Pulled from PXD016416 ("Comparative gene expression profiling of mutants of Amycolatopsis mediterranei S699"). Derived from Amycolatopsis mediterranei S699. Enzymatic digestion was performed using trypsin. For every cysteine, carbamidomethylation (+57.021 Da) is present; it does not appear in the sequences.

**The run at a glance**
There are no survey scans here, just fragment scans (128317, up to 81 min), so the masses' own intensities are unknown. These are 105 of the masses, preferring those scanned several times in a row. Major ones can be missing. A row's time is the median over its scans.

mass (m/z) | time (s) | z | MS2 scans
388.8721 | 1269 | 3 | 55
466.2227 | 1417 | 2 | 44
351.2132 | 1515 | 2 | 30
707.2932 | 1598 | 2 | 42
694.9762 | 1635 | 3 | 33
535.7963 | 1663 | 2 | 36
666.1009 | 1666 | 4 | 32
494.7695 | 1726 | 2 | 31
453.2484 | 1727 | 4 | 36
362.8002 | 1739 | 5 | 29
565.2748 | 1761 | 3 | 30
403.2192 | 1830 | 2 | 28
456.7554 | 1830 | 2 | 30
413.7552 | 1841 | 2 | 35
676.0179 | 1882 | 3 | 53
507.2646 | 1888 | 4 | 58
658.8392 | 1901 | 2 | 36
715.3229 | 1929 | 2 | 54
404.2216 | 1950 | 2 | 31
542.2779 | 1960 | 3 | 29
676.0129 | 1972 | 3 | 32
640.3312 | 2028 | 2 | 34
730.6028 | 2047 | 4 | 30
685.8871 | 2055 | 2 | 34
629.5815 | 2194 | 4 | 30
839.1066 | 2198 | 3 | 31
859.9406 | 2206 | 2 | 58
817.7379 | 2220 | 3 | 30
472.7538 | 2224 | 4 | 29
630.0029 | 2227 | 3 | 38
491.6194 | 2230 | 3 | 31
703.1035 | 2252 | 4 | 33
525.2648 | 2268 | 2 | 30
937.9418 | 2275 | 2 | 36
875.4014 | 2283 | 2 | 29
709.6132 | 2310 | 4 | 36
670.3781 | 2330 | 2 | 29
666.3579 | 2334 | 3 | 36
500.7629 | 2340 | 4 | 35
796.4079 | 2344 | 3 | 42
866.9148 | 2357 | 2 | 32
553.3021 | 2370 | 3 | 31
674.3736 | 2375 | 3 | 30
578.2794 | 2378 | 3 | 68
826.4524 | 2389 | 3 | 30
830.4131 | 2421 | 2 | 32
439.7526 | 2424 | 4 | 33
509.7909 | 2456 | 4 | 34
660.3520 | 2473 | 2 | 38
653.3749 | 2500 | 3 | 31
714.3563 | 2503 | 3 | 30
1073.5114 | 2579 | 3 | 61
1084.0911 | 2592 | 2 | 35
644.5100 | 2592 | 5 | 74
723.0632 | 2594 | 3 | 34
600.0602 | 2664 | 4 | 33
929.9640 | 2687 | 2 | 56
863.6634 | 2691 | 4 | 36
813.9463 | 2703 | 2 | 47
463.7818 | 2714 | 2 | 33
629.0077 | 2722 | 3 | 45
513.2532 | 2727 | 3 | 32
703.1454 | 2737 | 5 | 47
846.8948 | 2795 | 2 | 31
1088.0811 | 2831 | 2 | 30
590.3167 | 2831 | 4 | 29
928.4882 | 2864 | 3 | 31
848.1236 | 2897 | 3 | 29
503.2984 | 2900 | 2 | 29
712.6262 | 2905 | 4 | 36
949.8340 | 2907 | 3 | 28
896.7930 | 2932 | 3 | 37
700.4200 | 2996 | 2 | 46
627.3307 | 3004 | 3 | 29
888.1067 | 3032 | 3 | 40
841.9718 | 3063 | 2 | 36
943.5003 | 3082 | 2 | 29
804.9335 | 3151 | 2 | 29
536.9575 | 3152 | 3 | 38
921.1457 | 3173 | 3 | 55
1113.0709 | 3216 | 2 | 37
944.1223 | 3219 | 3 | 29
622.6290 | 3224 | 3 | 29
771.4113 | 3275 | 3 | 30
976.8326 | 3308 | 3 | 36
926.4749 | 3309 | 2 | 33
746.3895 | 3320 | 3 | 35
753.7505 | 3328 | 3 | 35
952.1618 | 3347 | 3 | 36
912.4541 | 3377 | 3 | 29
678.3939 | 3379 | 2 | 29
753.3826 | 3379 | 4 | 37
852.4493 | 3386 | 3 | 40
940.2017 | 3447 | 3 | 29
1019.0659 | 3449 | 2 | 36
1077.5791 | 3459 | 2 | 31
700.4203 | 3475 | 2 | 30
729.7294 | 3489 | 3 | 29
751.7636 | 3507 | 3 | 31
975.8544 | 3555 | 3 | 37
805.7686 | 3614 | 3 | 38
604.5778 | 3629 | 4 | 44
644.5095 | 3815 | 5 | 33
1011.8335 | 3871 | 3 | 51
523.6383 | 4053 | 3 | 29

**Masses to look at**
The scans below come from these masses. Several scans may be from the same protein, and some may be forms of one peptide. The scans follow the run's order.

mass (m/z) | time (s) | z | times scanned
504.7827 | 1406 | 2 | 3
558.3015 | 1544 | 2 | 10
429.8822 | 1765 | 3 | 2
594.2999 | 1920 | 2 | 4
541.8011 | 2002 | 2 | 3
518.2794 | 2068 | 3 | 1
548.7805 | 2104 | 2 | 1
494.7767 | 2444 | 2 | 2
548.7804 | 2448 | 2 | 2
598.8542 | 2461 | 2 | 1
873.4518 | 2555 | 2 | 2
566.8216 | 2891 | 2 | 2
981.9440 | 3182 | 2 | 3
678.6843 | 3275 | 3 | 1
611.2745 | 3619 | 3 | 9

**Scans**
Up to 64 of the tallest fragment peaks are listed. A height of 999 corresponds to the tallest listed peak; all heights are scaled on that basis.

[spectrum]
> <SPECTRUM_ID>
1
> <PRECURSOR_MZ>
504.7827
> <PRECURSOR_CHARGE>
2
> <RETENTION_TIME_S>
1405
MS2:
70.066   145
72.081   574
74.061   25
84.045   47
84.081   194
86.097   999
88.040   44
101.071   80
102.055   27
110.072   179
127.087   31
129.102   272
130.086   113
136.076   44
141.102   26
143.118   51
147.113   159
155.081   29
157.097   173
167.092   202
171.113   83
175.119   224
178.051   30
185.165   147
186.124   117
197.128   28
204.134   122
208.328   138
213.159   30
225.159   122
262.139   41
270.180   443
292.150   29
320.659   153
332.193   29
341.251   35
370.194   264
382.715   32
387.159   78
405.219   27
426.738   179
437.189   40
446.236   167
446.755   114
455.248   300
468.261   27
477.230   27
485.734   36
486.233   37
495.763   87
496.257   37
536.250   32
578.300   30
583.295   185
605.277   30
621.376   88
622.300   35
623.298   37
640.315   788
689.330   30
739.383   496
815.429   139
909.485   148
Peak assignments: y1 = 147.113, y2 = 204.134, y4 = 332.193, y5 = 446.236, y6 = 583.295, y6++ = 292.150, y7 = 640.315, y7++ = 320.659, y8 = 739.383, y8++ = 370.194, y9++ = 426.738, y10 = 909.485, y10++ = 455.248, b2 = 157.097, b3 = 270.180, y1-NH3 = 130.086, y2-H2O = 186.124, a2 = 129.102, GL-CO internal = 143.118, GL internal = 171.113, LV-CO internal = 185.165, LV internal = 213.159, immonium V = 72.081, immonium K-NH3 = 84.081, immonium L/I = 86.097, immonium H = 110.072
Potential peptides:
1) VGLVGHNGAGK	99%
From: Polysaccharide/polyol phosphate ABC transporter ATPase (RAM_01210, A0A9R0NQH4)

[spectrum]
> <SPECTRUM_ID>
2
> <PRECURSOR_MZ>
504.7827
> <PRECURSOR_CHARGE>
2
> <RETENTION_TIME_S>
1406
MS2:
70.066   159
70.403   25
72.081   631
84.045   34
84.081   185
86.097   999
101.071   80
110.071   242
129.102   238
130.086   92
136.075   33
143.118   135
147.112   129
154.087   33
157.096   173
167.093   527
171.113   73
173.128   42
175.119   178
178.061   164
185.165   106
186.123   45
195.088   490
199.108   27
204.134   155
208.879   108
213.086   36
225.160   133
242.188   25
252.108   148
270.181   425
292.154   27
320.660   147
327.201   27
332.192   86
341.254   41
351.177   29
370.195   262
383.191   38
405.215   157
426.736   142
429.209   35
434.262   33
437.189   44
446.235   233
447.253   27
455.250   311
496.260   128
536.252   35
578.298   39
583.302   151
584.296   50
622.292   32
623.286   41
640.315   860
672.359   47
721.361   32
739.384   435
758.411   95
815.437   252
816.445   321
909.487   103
Same precursor as scan 1 and at about the same time. Recurring here: that scan's y6++, y7, y7++, y8, y8++, y9++, y10 and y10++.
Peak assignments: y1 = 147.112, y2 = 204.134, y4 = 332.192, y5 = 446.235, y6++ = 292.154, y7 = 640.315, y7++ = 320.660, y8 = 739.384, y8++ = 370.195, y9++ = 426.736, y10 = 909.487, y10++ = 455.250, b2 = 157.096, b3 = 270.181, y1-NH3 = 130.086, y2-H2O = 186.123, y5-NH3 = 429.209, y7-NH3 = 623.286, a2 = 129.102, a3 = 242.188, GL-CO internal = 143.118, GH-CO internal = 167.093, GL internal = 171.113, GH internal = 195.088, HN internal = 252.108, GLVG internal = 327.201, immonium V = 72.081, immonium K-NH3 = 84.081, immonium L/I = 86.097, immonium H = 110.071
Potential peptides:
1) VGLVGHNGAGK	99%
From: Polysaccharide/polyol phosphate ABC transporter ATPase (RAM_01210, A0A9R0NQH4)

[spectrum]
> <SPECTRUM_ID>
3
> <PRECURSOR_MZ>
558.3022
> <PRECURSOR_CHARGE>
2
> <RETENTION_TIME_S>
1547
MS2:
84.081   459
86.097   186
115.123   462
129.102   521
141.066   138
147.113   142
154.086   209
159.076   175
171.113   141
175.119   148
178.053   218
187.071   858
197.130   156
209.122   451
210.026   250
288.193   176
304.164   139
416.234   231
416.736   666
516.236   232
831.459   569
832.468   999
Peak assignments: nothing assigned
Potential peptides: no peptide assigned

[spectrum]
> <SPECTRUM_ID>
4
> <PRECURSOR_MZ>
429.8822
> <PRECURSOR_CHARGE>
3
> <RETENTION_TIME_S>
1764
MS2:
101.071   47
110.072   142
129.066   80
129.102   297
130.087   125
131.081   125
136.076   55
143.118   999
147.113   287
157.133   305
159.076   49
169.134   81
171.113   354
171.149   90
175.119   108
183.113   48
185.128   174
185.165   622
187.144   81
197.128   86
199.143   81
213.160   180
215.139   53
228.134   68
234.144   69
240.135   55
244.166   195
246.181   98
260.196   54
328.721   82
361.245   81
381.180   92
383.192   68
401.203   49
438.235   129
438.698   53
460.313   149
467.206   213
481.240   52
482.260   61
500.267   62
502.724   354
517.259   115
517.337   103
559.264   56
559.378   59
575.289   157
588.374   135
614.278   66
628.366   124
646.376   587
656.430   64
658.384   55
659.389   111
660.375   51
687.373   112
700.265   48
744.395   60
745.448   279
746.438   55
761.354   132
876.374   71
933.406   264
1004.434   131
Peak assignments: y1 = 147.113, y2 = 234.144, y4 = 438.235, y5 = 575.289, y7 = 761.354, y7++ = 381.180, y8 = 876.374, y8++ = 438.698, y9 = 933.406, y9++ = 467.206, y10 = 1004.434, y10++ = 502.724, y11++ = 559.264, b2 = 171.113, y1-H2O = 129.102, y1-NH3 = 130.087, a2 = 143.118, immonium H = 110.072
Potential peptides:
1) AVLAGDGEHGFSK	99%
From: Glutamine synthetase-like protein (RAM_09170, A0A9R0NTG9)
Probably mixed in: EKTGTDPVVTLK (3+, m/z 429.91): y2 = 260.196, y3 = 361.245, y4 = 460.313, b5 = 517.259, y5 = 559.378, y6 = 656.430

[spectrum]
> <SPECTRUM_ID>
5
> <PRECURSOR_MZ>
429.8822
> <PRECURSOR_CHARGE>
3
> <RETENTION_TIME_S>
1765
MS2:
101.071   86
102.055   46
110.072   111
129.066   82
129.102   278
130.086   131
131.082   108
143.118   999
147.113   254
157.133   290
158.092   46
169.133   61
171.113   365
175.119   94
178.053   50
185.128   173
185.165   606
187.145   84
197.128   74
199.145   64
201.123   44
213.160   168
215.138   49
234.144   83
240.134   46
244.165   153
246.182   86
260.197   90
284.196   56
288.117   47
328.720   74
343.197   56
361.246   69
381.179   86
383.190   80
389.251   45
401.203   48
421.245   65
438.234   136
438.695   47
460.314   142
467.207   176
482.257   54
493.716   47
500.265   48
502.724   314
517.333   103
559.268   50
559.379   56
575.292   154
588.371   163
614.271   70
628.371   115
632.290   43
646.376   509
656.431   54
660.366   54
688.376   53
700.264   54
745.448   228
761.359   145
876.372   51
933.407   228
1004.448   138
Same precursor as scan 4 and at about the same time. The peaks in common include scan 4's y7++, y8, y8++, y9, y9++, y10, y10++ and y11++.
Peak assignments: y1 = 147.113, y2 = 234.144, y4 = 438.234, y5 = 575.292, y7 = 761.359, y7++ = 381.179, y8 = 876.372, y8++ = 438.695, y9 = 933.407, y9++ = 467.207, y10 = 1004.448, y10++ = 502.724, y11++ = 559.268, b2 = 171.113, b3 = 284.196, y1-H2O = 129.102, y1-NH3 = 130.086, y10-H2O++ = 493.716, a2 = 143.118, AG-CO internal = 101.071, AG internal = 129.066, LA-CO internal = 157.133, LA internal = 185.128, VL-CO internal = 185.165, VL internal = 213.160, immonium E = 102.055, immonium H = 110.072
Potential peptides:
1) AVLAGDGEHGFSK	99%
From: Glutamine synthetase-like protein (RAM_09170, A0A9R0NTG9)
Probably mixed in: EKTGTDPVVTLK (3+, m/z 429.91): y2 = 260.197, y3 = 361.246, y4 = 460.314, y5 = 559.379, b6 = 632.290, y6 = 656.431

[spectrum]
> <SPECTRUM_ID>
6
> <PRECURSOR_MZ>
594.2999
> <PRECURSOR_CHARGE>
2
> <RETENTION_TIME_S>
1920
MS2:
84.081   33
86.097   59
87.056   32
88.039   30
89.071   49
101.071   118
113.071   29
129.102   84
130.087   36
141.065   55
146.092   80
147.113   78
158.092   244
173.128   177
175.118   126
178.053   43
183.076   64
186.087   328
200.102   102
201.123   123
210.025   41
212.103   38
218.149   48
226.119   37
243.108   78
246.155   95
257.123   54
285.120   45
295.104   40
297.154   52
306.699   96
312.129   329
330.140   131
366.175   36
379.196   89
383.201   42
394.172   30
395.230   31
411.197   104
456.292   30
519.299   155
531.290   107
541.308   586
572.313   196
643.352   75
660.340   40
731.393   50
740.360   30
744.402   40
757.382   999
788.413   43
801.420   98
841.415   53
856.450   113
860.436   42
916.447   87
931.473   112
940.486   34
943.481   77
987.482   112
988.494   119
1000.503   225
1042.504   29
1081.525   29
Peak assignments: y1 = 175.118, y2 = 246.155, y6 = 572.313, y7 = 643.352, y8 = 744.402, y9 = 801.420, y10 = 916.447, y11 = 987.482, b2 = 201.123, y1-NH3 = 158.092, a2 = 173.128, immonium L/I = 86.097, immonium D = 88.039, y11 isotope = 988.494
Potential peptides:
1) SLADGTAPAASAR	90%
From: Peptidase/hydrolase (RAM_39340, A0A9R0UCZ7)
Probably mixed in: NAGSVPEGVEAR (2+, m/z 593.30): b2 = 186.087, b3 = 243.108, b4 = 330.140, y5 = 531.290, y7 = 757.382, y8 = 856.450, y9 = 943.481, y10 = 1000.503

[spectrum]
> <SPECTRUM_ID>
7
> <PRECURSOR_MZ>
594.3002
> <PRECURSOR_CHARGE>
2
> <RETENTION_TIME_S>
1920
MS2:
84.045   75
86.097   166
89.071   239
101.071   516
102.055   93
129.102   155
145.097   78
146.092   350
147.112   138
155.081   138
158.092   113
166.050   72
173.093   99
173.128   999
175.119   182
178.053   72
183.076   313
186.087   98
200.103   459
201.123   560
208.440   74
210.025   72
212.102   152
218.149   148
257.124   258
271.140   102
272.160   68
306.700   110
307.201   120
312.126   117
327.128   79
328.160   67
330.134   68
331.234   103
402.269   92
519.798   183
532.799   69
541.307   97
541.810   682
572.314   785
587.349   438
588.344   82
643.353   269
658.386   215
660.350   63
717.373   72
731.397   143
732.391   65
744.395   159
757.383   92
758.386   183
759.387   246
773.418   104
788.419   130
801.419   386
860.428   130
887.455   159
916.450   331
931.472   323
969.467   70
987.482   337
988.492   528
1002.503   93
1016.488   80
Same precursor as scan 6 and at about the same time. Shared peaks include scan 6's b2, y1, y6, y7, y8, y9, y10 and y11.
Peak assignments: y1 = 175.119, y6 = 572.314, y7 = 643.353, y8 = 744.395, y9 = 801.419, y10 = 916.450, y11 = 987.482, b2 = 201.123, b3 = 272.160, y1-NH3 = 158.092, y11-H2O = 969.467, a2 = 173.128, immonium L/I = 86.097
Potential peptides:
1) SLADGTAPAASAR	90%
From: Peptidase/hydrolase (RAM_39340, A0A9R0UCZ7)
Probably mixed in: ATENDAPTLTR (2+, m/z 594.80): b2 = 173.093, y5 = 587.349, y6 = 658.386, y7 = 773.418, y8 = 887.455

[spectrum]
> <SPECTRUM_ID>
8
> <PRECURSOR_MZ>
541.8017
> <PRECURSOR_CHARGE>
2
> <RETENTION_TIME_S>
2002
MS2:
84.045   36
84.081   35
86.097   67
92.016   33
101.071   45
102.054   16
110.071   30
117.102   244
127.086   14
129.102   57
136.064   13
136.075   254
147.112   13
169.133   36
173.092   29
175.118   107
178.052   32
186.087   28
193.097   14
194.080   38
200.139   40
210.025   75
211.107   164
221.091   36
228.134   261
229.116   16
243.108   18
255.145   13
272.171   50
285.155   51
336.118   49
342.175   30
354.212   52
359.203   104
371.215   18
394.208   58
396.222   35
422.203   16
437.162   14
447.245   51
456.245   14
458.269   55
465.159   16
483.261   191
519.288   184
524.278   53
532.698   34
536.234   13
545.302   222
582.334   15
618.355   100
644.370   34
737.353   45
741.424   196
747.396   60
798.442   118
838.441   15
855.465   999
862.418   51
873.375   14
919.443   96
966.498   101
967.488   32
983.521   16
Peak assignments: y1 = 175.118, y2 = 272.171, y3 = 359.203, y4 = 458.269, y5 = 545.302, y6 = 644.370, y7 = 741.424, y7++ = 371.215, y8 = 798.442, y9 = 855.465, y10 = 983.521, b2 = 228.134, b3 = 285.155, b4 = 342.175, y2-NH3 = 255.145, y9-NH3 = 838.441, y10-NH3 = 966.498, y10-H2O++ = 483.261, b2-NH3 = 211.107, b5-NH3 = 422.203, a2 = 200.139, QG internal = 186.087, QGG internal = 243.108, immonium Q-NH3 = 84.045, immonium Q = 101.071
Potential peptides:
1) VQGGPVSVSPR	99%
From: Glutamine synthetase-like protein (RAM_09170, A0A9R0NTG9)
Probably mixed in: YGDEVASSVR (2+, m/z 541.76): b2 = 221.091, b3 = 336.118, b4 = 465.159, y5 = 519.288, y6 = 618.355, y7 = 747.396, y8 = 862.418, y9 = 919.443

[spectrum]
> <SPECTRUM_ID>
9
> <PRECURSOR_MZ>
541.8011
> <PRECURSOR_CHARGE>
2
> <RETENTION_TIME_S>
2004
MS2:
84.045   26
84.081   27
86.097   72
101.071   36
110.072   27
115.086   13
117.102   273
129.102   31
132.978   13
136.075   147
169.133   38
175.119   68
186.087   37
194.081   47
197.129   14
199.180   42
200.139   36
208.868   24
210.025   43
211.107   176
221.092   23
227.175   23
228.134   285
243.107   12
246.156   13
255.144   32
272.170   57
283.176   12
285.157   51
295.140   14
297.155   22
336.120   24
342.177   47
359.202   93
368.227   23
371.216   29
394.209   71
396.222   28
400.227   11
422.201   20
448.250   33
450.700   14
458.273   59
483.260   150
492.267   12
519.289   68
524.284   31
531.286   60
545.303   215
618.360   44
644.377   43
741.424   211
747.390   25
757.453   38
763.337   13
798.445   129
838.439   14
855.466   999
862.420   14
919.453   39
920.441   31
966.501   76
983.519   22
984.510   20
The same precursor as scan 8 and at about the same time. The peaks in common include that scan's y4, y5, y6, y7, y7++, y8, y9 and y10.
Peak assignments: y1 = 175.119, y2 = 272.170, y3 = 359.202, y4 = 458.273, y5 = 545.303, y6 = 644.377, y7 = 741.424, y7++ = 371.216, y8 = 798.445, y9 = 855.466, y10 = 983.519, y10++ = 492.267, b2 = 228.134, b3 = 285.157, b4 = 342.177, y2-NH3 = 255.144, y9-NH3 = 838.439, y10-NH3 = 966.501, y10-H2O++ = 483.260, b2-NH3 = 211.107, b5-NH3 = 422.201, a2 = 200.139, PV-CO internal = 169.133, QG internal = 186.087, PV internal = 197.129, QGG internal = 243.107, immonium Q-NH3 = 84.045, immonium Q = 101.071
Potential peptides:
1) VQGGPVSVSPR	99%
From: Glutamine synthetase-like protein (RAM_09170, A0A9R0NTG9)
Probably mixed in: YGDEVASSVR (2+, m/z 541.76): b2 = 221.092, b3 = 336.120, y4 = 448.250, y5 = 519.289, y6 = 618.360, y8 = 862.420

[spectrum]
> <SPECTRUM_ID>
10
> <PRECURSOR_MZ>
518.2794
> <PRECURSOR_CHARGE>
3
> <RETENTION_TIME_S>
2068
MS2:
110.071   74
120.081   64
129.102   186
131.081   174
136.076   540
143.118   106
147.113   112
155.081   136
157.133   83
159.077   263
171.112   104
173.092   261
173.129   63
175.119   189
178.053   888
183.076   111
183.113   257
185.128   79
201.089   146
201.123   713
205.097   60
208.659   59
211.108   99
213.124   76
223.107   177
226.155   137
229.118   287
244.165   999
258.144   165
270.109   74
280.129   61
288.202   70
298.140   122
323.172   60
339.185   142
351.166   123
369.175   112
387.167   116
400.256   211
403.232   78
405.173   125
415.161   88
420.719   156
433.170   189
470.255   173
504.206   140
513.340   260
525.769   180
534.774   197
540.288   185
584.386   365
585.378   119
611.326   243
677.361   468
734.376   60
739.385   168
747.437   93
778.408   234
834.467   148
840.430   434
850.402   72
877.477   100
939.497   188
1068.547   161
Peak assignments: nothing assigned
Potential peptides: not identified
Several fragments fit a peptide of similar m/z: EVSAVEVTQAHLDR (3+, m/z 518.60): y1 = 175.119, b2 = 229.118, y3 = 403.232, y4 = 540.288, y5 = 611.326, y6 = 739.385, y7 = 840.430, y8 = 939.497, y9 = 1068.547

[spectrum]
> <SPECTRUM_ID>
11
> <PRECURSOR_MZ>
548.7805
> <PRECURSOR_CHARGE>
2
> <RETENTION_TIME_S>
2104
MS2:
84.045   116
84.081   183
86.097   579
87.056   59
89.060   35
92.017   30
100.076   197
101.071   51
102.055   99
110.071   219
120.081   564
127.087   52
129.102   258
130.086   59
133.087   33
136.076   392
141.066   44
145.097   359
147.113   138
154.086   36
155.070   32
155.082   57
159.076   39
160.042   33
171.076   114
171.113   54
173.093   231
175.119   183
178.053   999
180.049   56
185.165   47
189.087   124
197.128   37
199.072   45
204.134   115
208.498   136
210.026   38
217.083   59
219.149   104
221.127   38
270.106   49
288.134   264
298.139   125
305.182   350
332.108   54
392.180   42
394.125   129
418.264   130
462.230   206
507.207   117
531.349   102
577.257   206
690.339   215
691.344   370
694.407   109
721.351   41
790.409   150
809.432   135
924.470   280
Peak assignments: y1 = 147.113, y2 = 204.134, y3 = 305.182, y4 = 418.264, y5 = 531.349, y6 = 694.407, y7 = 809.432, y8 = 924.470, b2 = 173.093, y1-H2O = 129.102, y1-NH3 = 130.086, b2-H2O = 155.082, b3-H2O = 270.106, a2 = 145.097, TDD internal = 332.108, DYL internal = 392.180, DDY internal = 394.125, DDYL internal = 507.207, immonium K-NH3 = 84.081, immonium L/I = 86.097, immonium Y = 136.076
Potential peptides:
1) ATDDYLITGK	99%
From: Peptidase/hydrolase (RAM_39340, A0A9R0UCZ7)

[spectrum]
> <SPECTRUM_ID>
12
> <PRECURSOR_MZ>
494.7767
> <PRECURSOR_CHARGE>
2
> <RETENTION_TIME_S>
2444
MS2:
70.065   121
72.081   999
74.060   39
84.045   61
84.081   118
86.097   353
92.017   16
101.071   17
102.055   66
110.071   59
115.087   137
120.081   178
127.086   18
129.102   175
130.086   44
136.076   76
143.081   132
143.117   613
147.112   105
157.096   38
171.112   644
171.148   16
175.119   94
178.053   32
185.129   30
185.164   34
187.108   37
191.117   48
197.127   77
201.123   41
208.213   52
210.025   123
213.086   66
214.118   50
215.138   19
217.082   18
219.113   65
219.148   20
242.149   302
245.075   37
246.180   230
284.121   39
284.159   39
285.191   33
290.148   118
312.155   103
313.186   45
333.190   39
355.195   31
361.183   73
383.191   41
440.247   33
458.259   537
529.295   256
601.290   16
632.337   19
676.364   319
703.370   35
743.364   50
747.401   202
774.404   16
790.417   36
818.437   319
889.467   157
Peak assignments: y1 = 147.112, y2 = 246.180, y4 = 458.259, y5 = 529.295, y6 = 676.364, y7 = 747.401, y8 = 818.437, y9 = 889.467, b2 = 171.112, b3 = 242.149, b4 = 313.186, b8 = 743.364, y1-H2O = 129.102, y1-NH3 = 130.086, y4-H2O = 440.247, a2 = 143.117, a4 = 285.191, AA-CO internal = 115.087, AA internal = 143.081, AF-CO internal = 191.117, PD internal = 213.086, AAA internal = 214.118, AF internal = 219.113, APD internal = 284.121, AAF internal = 290.148, PDV internal = 312.155, AAAF internal = 361.183, APDV internal = 383.191, immonium P = 70.065, immonium V = 72.081, immonium K-NH3 = 84.081, immonium F = 120.081
Potential peptides:
1) VAAAFAPDVK	99%
From: Peptidase/hydrolase (RAM_39340, A0A9R0UCZ7)

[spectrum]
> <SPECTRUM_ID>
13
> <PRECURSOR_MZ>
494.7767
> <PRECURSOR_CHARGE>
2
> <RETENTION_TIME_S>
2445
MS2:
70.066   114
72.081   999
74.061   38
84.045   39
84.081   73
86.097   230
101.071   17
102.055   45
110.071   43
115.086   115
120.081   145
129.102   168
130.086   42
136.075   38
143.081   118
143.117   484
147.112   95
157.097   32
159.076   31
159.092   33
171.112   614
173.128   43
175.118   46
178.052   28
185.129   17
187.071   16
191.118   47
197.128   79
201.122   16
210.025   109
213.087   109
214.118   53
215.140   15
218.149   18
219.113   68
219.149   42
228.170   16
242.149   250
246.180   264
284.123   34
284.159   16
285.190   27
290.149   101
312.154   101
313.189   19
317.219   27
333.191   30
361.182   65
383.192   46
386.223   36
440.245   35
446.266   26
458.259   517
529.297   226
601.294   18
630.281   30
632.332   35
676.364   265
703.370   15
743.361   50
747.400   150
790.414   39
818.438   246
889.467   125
The same precursor as scan 12 and at about the same time. Recurring here: that scan's y1, y2, y4, y5, y6, y7, y8 and y9.
Peak assignments: y1 = 147.112, y2 = 246.180, y4 = 458.259, y5 = 529.297, y6 = 676.364, y7 = 747.400, y8 = 818.438, y9 = 889.467, b2 = 171.112, b3 = 242.149, b4 = 313.189, y1-H2O = 129.102, y1-NH3 = 130.086, y2-H2O = 228.170, y4-H2O = 440.245, a2 = 143.117, a4 = 285.190, AA-CO internal = 115.086, AA internal = 143.081, AF-CO internal = 191.118, PD internal = 213.087, AAA internal = 214.118, AF internal = 219.113, APD internal = 284.123, AAF internal = 290.149, PDV internal = 312.154, AAAF internal = 361.182, APDV internal = 383.192, immonium P = 70.066, immonium V = 72.081, immonium K-NH3 = 84.081, immonium F = 120.081
Potential peptides:
1) VAAAFAPDVK	99%
From: Peptidase/hydrolase (RAM_39340, A0A9R0UCZ7)

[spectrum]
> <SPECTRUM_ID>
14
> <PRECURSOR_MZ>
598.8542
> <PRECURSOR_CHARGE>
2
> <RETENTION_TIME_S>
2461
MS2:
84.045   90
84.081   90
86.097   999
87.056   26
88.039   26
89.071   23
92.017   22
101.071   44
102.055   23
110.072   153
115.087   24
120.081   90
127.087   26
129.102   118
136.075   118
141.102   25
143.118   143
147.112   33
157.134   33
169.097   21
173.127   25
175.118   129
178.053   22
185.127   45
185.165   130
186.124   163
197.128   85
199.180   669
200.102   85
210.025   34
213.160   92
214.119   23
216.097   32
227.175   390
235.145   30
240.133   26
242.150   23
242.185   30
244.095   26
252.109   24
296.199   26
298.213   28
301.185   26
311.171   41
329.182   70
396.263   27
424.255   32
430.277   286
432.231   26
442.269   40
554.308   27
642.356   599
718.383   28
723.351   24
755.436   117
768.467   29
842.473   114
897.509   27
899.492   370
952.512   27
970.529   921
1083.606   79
Peak assignments: y1 = 175.118, y4 = 430.277, y6 = 642.356, y7 = 755.436, y8 = 842.473, y9 = 899.492, y10 = 970.529, y11 = 1083.606, b2 = 227.175, b3 = 298.213, b5 = 442.269, y10-H2O = 952.512, b5-H2O = 424.255, a2 = 199.180, LA-CO internal = 157.134, LA internal = 185.127, AGS internal = 216.097, LAG internal = 242.150, LAGS internal = 329.182, immonium L/I = 86.097, immonium D = 88.039
Potential peptides:
1) ILAGSLPDGVVR	99%
From: Flavin-dependent monooxygenase (RAM_26125, A0A9R0NZZ7)

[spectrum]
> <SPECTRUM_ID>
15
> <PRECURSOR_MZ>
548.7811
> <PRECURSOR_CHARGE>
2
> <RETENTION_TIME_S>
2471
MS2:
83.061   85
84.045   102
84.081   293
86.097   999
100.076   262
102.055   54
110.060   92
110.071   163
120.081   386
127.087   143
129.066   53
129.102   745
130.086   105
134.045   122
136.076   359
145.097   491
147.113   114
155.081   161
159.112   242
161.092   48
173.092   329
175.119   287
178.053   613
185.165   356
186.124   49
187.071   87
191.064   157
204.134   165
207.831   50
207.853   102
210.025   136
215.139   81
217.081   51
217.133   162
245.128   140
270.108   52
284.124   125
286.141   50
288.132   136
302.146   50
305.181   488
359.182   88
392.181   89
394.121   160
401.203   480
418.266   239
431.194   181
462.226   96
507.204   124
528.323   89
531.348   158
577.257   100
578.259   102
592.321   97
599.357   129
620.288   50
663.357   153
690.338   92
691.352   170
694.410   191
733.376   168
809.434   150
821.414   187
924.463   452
The same precursor as scan 11, but 6 min later. The peaks in common include scan 11's y1, y2, y3, y4, y5, y6, y7 and y8.
Peak assignments: y1 = 147.113, y2 = 204.134, y3 = 305.181, y4 = 418.266, y5 = 531.348, y6 = 694.410, y7 = 809.434, y8 = 924.463, b2 = 173.092, y1-H2O = 129.102, y1-NH3 = 130.086, y2-H2O = 186.124, b2-H2O = 155.081, b3-H2O = 270.108, a2 = 145.097, DYL internal = 392.181, DDY internal = 394.121, DDYL internal = 507.204, immonium K-NH3 = 84.081, immonium L/I = 86.097, immonium Y = 136.076
Potential peptides:
1) ATDDYLITGK	99%
From: Peptidase/hydrolase (RAM_39340, A0A9R0UCZ7)

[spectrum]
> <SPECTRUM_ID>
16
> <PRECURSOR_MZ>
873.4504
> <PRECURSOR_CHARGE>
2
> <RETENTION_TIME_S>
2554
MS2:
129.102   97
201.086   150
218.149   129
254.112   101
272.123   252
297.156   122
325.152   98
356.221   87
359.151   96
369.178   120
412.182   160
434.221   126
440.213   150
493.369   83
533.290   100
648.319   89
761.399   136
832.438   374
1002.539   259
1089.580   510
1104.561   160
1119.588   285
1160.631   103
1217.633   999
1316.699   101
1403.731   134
Peak assignments: y2 = 218.149, y4 = 434.221, y5 = 533.290, y6 = 648.319, y7 = 761.399, y8 = 832.438, y10 = 1002.539, y11 = 1089.580, y13 = 1217.633, y14 = 1316.699, y15 = 1403.731, b2 = 201.086, b3 = 272.123, y1-H2O = 129.102, b3-H2O = 254.112, b4-H2O = 325.152, b5-H2O = 412.182
Potential peptides:
1) EAAASVGASGLALDVTDAK	99%
From: 3-oxoacyl-[acyl-carrier-protein] reductase (RAM_01070, A0A9R0U5N1)

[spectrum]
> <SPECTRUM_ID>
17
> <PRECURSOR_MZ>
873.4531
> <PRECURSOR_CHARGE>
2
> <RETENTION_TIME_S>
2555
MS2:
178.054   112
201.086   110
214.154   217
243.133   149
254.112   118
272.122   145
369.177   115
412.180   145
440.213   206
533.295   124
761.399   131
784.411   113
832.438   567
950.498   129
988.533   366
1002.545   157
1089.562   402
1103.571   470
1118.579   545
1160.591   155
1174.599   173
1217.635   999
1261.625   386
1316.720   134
Same precursor as scan 16 and at about the same time. Recurring here: that scan's b3, y5, y7, y8, y10, y11, y13 and y14.
Peak assignments: y5 = 533.295, y7 = 761.399, y8 = 832.438, y10 = 1002.545, y11 = 1089.562, y13 = 1217.635, y14 = 1316.720, b2 = 201.086, b3 = 272.122, b3-H2O = 254.112, b5-H2O = 412.180
Potential peptides:
1) EAAASVGASGLALDVTDAK	99%
From: 3-oxoacyl-[acyl-carrier-protein] reductase (RAM_01070, A0A9R0U5N1)

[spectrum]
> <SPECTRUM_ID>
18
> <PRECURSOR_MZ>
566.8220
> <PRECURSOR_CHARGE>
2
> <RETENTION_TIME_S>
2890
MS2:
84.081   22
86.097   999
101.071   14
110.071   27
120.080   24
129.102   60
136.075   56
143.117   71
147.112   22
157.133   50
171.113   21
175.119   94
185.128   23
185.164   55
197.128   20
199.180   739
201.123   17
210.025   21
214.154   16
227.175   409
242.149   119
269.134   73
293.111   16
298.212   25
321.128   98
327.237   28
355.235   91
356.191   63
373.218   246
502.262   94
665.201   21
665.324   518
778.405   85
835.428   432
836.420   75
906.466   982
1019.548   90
Peak assignments: y1 = 175.119, y3 = 373.218, y4 = 502.262, y5 = 665.324, y6 = 778.405, y7 = 835.428, y8 = 906.466, y9 = 1019.548, b2 = 227.175, b3 = 298.212, b4 = 355.235, y3-NH3 = 356.191, a2 = 199.180, a4 = 327.237, GI-CO internal = 143.117, LA-CO internal = 157.133, GI internal = 171.113, LA internal = 185.128, LAG internal = 242.149, YE internal = 293.111, immonium L/I = 86.097, immonium Y = 136.075
Potential peptides:
1) LLAGIYEPTR	99%
From: Polysaccharide/polyol phosphate ABC transporter ATPase (RAM_01210, A0A9R0NQH4)

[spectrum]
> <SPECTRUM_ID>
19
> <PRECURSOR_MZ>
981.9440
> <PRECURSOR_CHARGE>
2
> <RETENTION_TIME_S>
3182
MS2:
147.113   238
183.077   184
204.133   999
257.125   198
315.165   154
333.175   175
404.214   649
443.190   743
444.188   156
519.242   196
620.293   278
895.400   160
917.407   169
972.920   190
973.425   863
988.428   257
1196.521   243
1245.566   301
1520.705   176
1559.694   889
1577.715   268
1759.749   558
Peak assignments: nothing assigned
Potential peptides: unassigned

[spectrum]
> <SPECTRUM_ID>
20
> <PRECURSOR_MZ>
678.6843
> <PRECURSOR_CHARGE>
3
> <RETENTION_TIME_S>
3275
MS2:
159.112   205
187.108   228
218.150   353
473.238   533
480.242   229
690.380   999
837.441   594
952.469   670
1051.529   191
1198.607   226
Peak assignments: y2 = 218.150, y4 = 480.242, y6 = 690.380, y7 = 837.441, y8 = 952.469, y9 = 1051.529, y10 = 1198.607, b2 = 187.108, a2 = 159.112, DFPI internal = 473.238
Potential peptides:
1) VSIDVHNAFVDFPIFDAK	90%
From: Polysaccharide/polyol phosphate ABC transporter ATPase (RAM_01210, A0A9R0NQH4)

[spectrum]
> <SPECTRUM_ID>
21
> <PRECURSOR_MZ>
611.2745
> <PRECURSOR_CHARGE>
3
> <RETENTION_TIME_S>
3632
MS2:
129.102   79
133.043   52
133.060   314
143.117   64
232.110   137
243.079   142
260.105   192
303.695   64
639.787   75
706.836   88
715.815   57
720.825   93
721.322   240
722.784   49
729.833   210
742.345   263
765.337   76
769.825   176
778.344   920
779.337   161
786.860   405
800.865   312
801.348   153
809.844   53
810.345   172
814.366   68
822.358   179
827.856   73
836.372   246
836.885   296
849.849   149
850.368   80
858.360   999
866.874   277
Peak assignments: nothing assigned
Potential peptides: no confident match

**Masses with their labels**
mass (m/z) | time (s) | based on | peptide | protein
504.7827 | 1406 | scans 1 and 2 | VGLVGHNGAGK | Polysaccharide/polyol phosphate ABC transporter ATPase (A0A9R0NQH4)
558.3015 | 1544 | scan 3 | unlabelled | -
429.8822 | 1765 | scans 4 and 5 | AVLAGDGEHGFSK | Glutamine synthetase-like protein (A0A9R0NTG9)
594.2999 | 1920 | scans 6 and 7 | SLADGTAPAASAR | Peptidase/hydrolase (A0A9R0UCZ7)
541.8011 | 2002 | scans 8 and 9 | VQGGPVSVSPR | Glutamine synthetase-like protein (A0A9R0NTG9)
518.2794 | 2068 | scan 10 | unlabelled | -
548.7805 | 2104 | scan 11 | ATDDYLITGK | Peptidase/hydrolase (A0A9R0UCZ7)
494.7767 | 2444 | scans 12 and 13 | VAAAFAPDVK | Peptidase/hydrolase (A0A9R0UCZ7)
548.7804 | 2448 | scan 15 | ATDDYLITGK | Peptidase/hydrolase (A0A9R0UCZ7)
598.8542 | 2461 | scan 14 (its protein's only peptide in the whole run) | ILAGSLPDGVVR | Flavin-dependent monooxygenase (A0A9R0NZZ7) (rests on one peptide)
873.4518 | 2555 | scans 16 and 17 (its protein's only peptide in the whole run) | EAAASVGASGLALDVTDAK | 3-oxoacyl-[acyl-carrier-protein] reductase (A0A9R0U5N1) (rests on one peptide)
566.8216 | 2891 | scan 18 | LLAGIYEPTR | Polysaccharide/polyol phosphate ABC transporter ATPase (A0A9R0NQH4)
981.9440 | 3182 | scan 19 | unlabelled | -
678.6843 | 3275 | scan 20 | VSIDVHNAFVDFPIFDAK | Polysaccharide/polyol phosphate ABC transporter ATPase (A0A9R0NQH4)
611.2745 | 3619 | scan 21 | unlabelled | -

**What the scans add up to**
- Scans 1, 2, 18 and 20: 3 peptides of Polysaccharide/polyol phosphate ABC transporter ATPase (RAM_01210, A0A9R0NQH4). These scans cover residues 2-19, 60-70 and 76-85 of its 271 residues.
- Scans 4, 5, 8 and 9: 2 peptides of Glutamine synthetase-like protein (RAM_09170, A0A9R0NTG9). These scans cover residues 108-118 and 270-282 of its 448 residues.
- Scans 6, 7, 11, 12, 13 and 15: 3 peptides of Peptidase/hydrolase (RAM_39340, A0A9R0UCZ7). These scans cover residues 320-332, 367-376 and 458-467 of its 495 residues.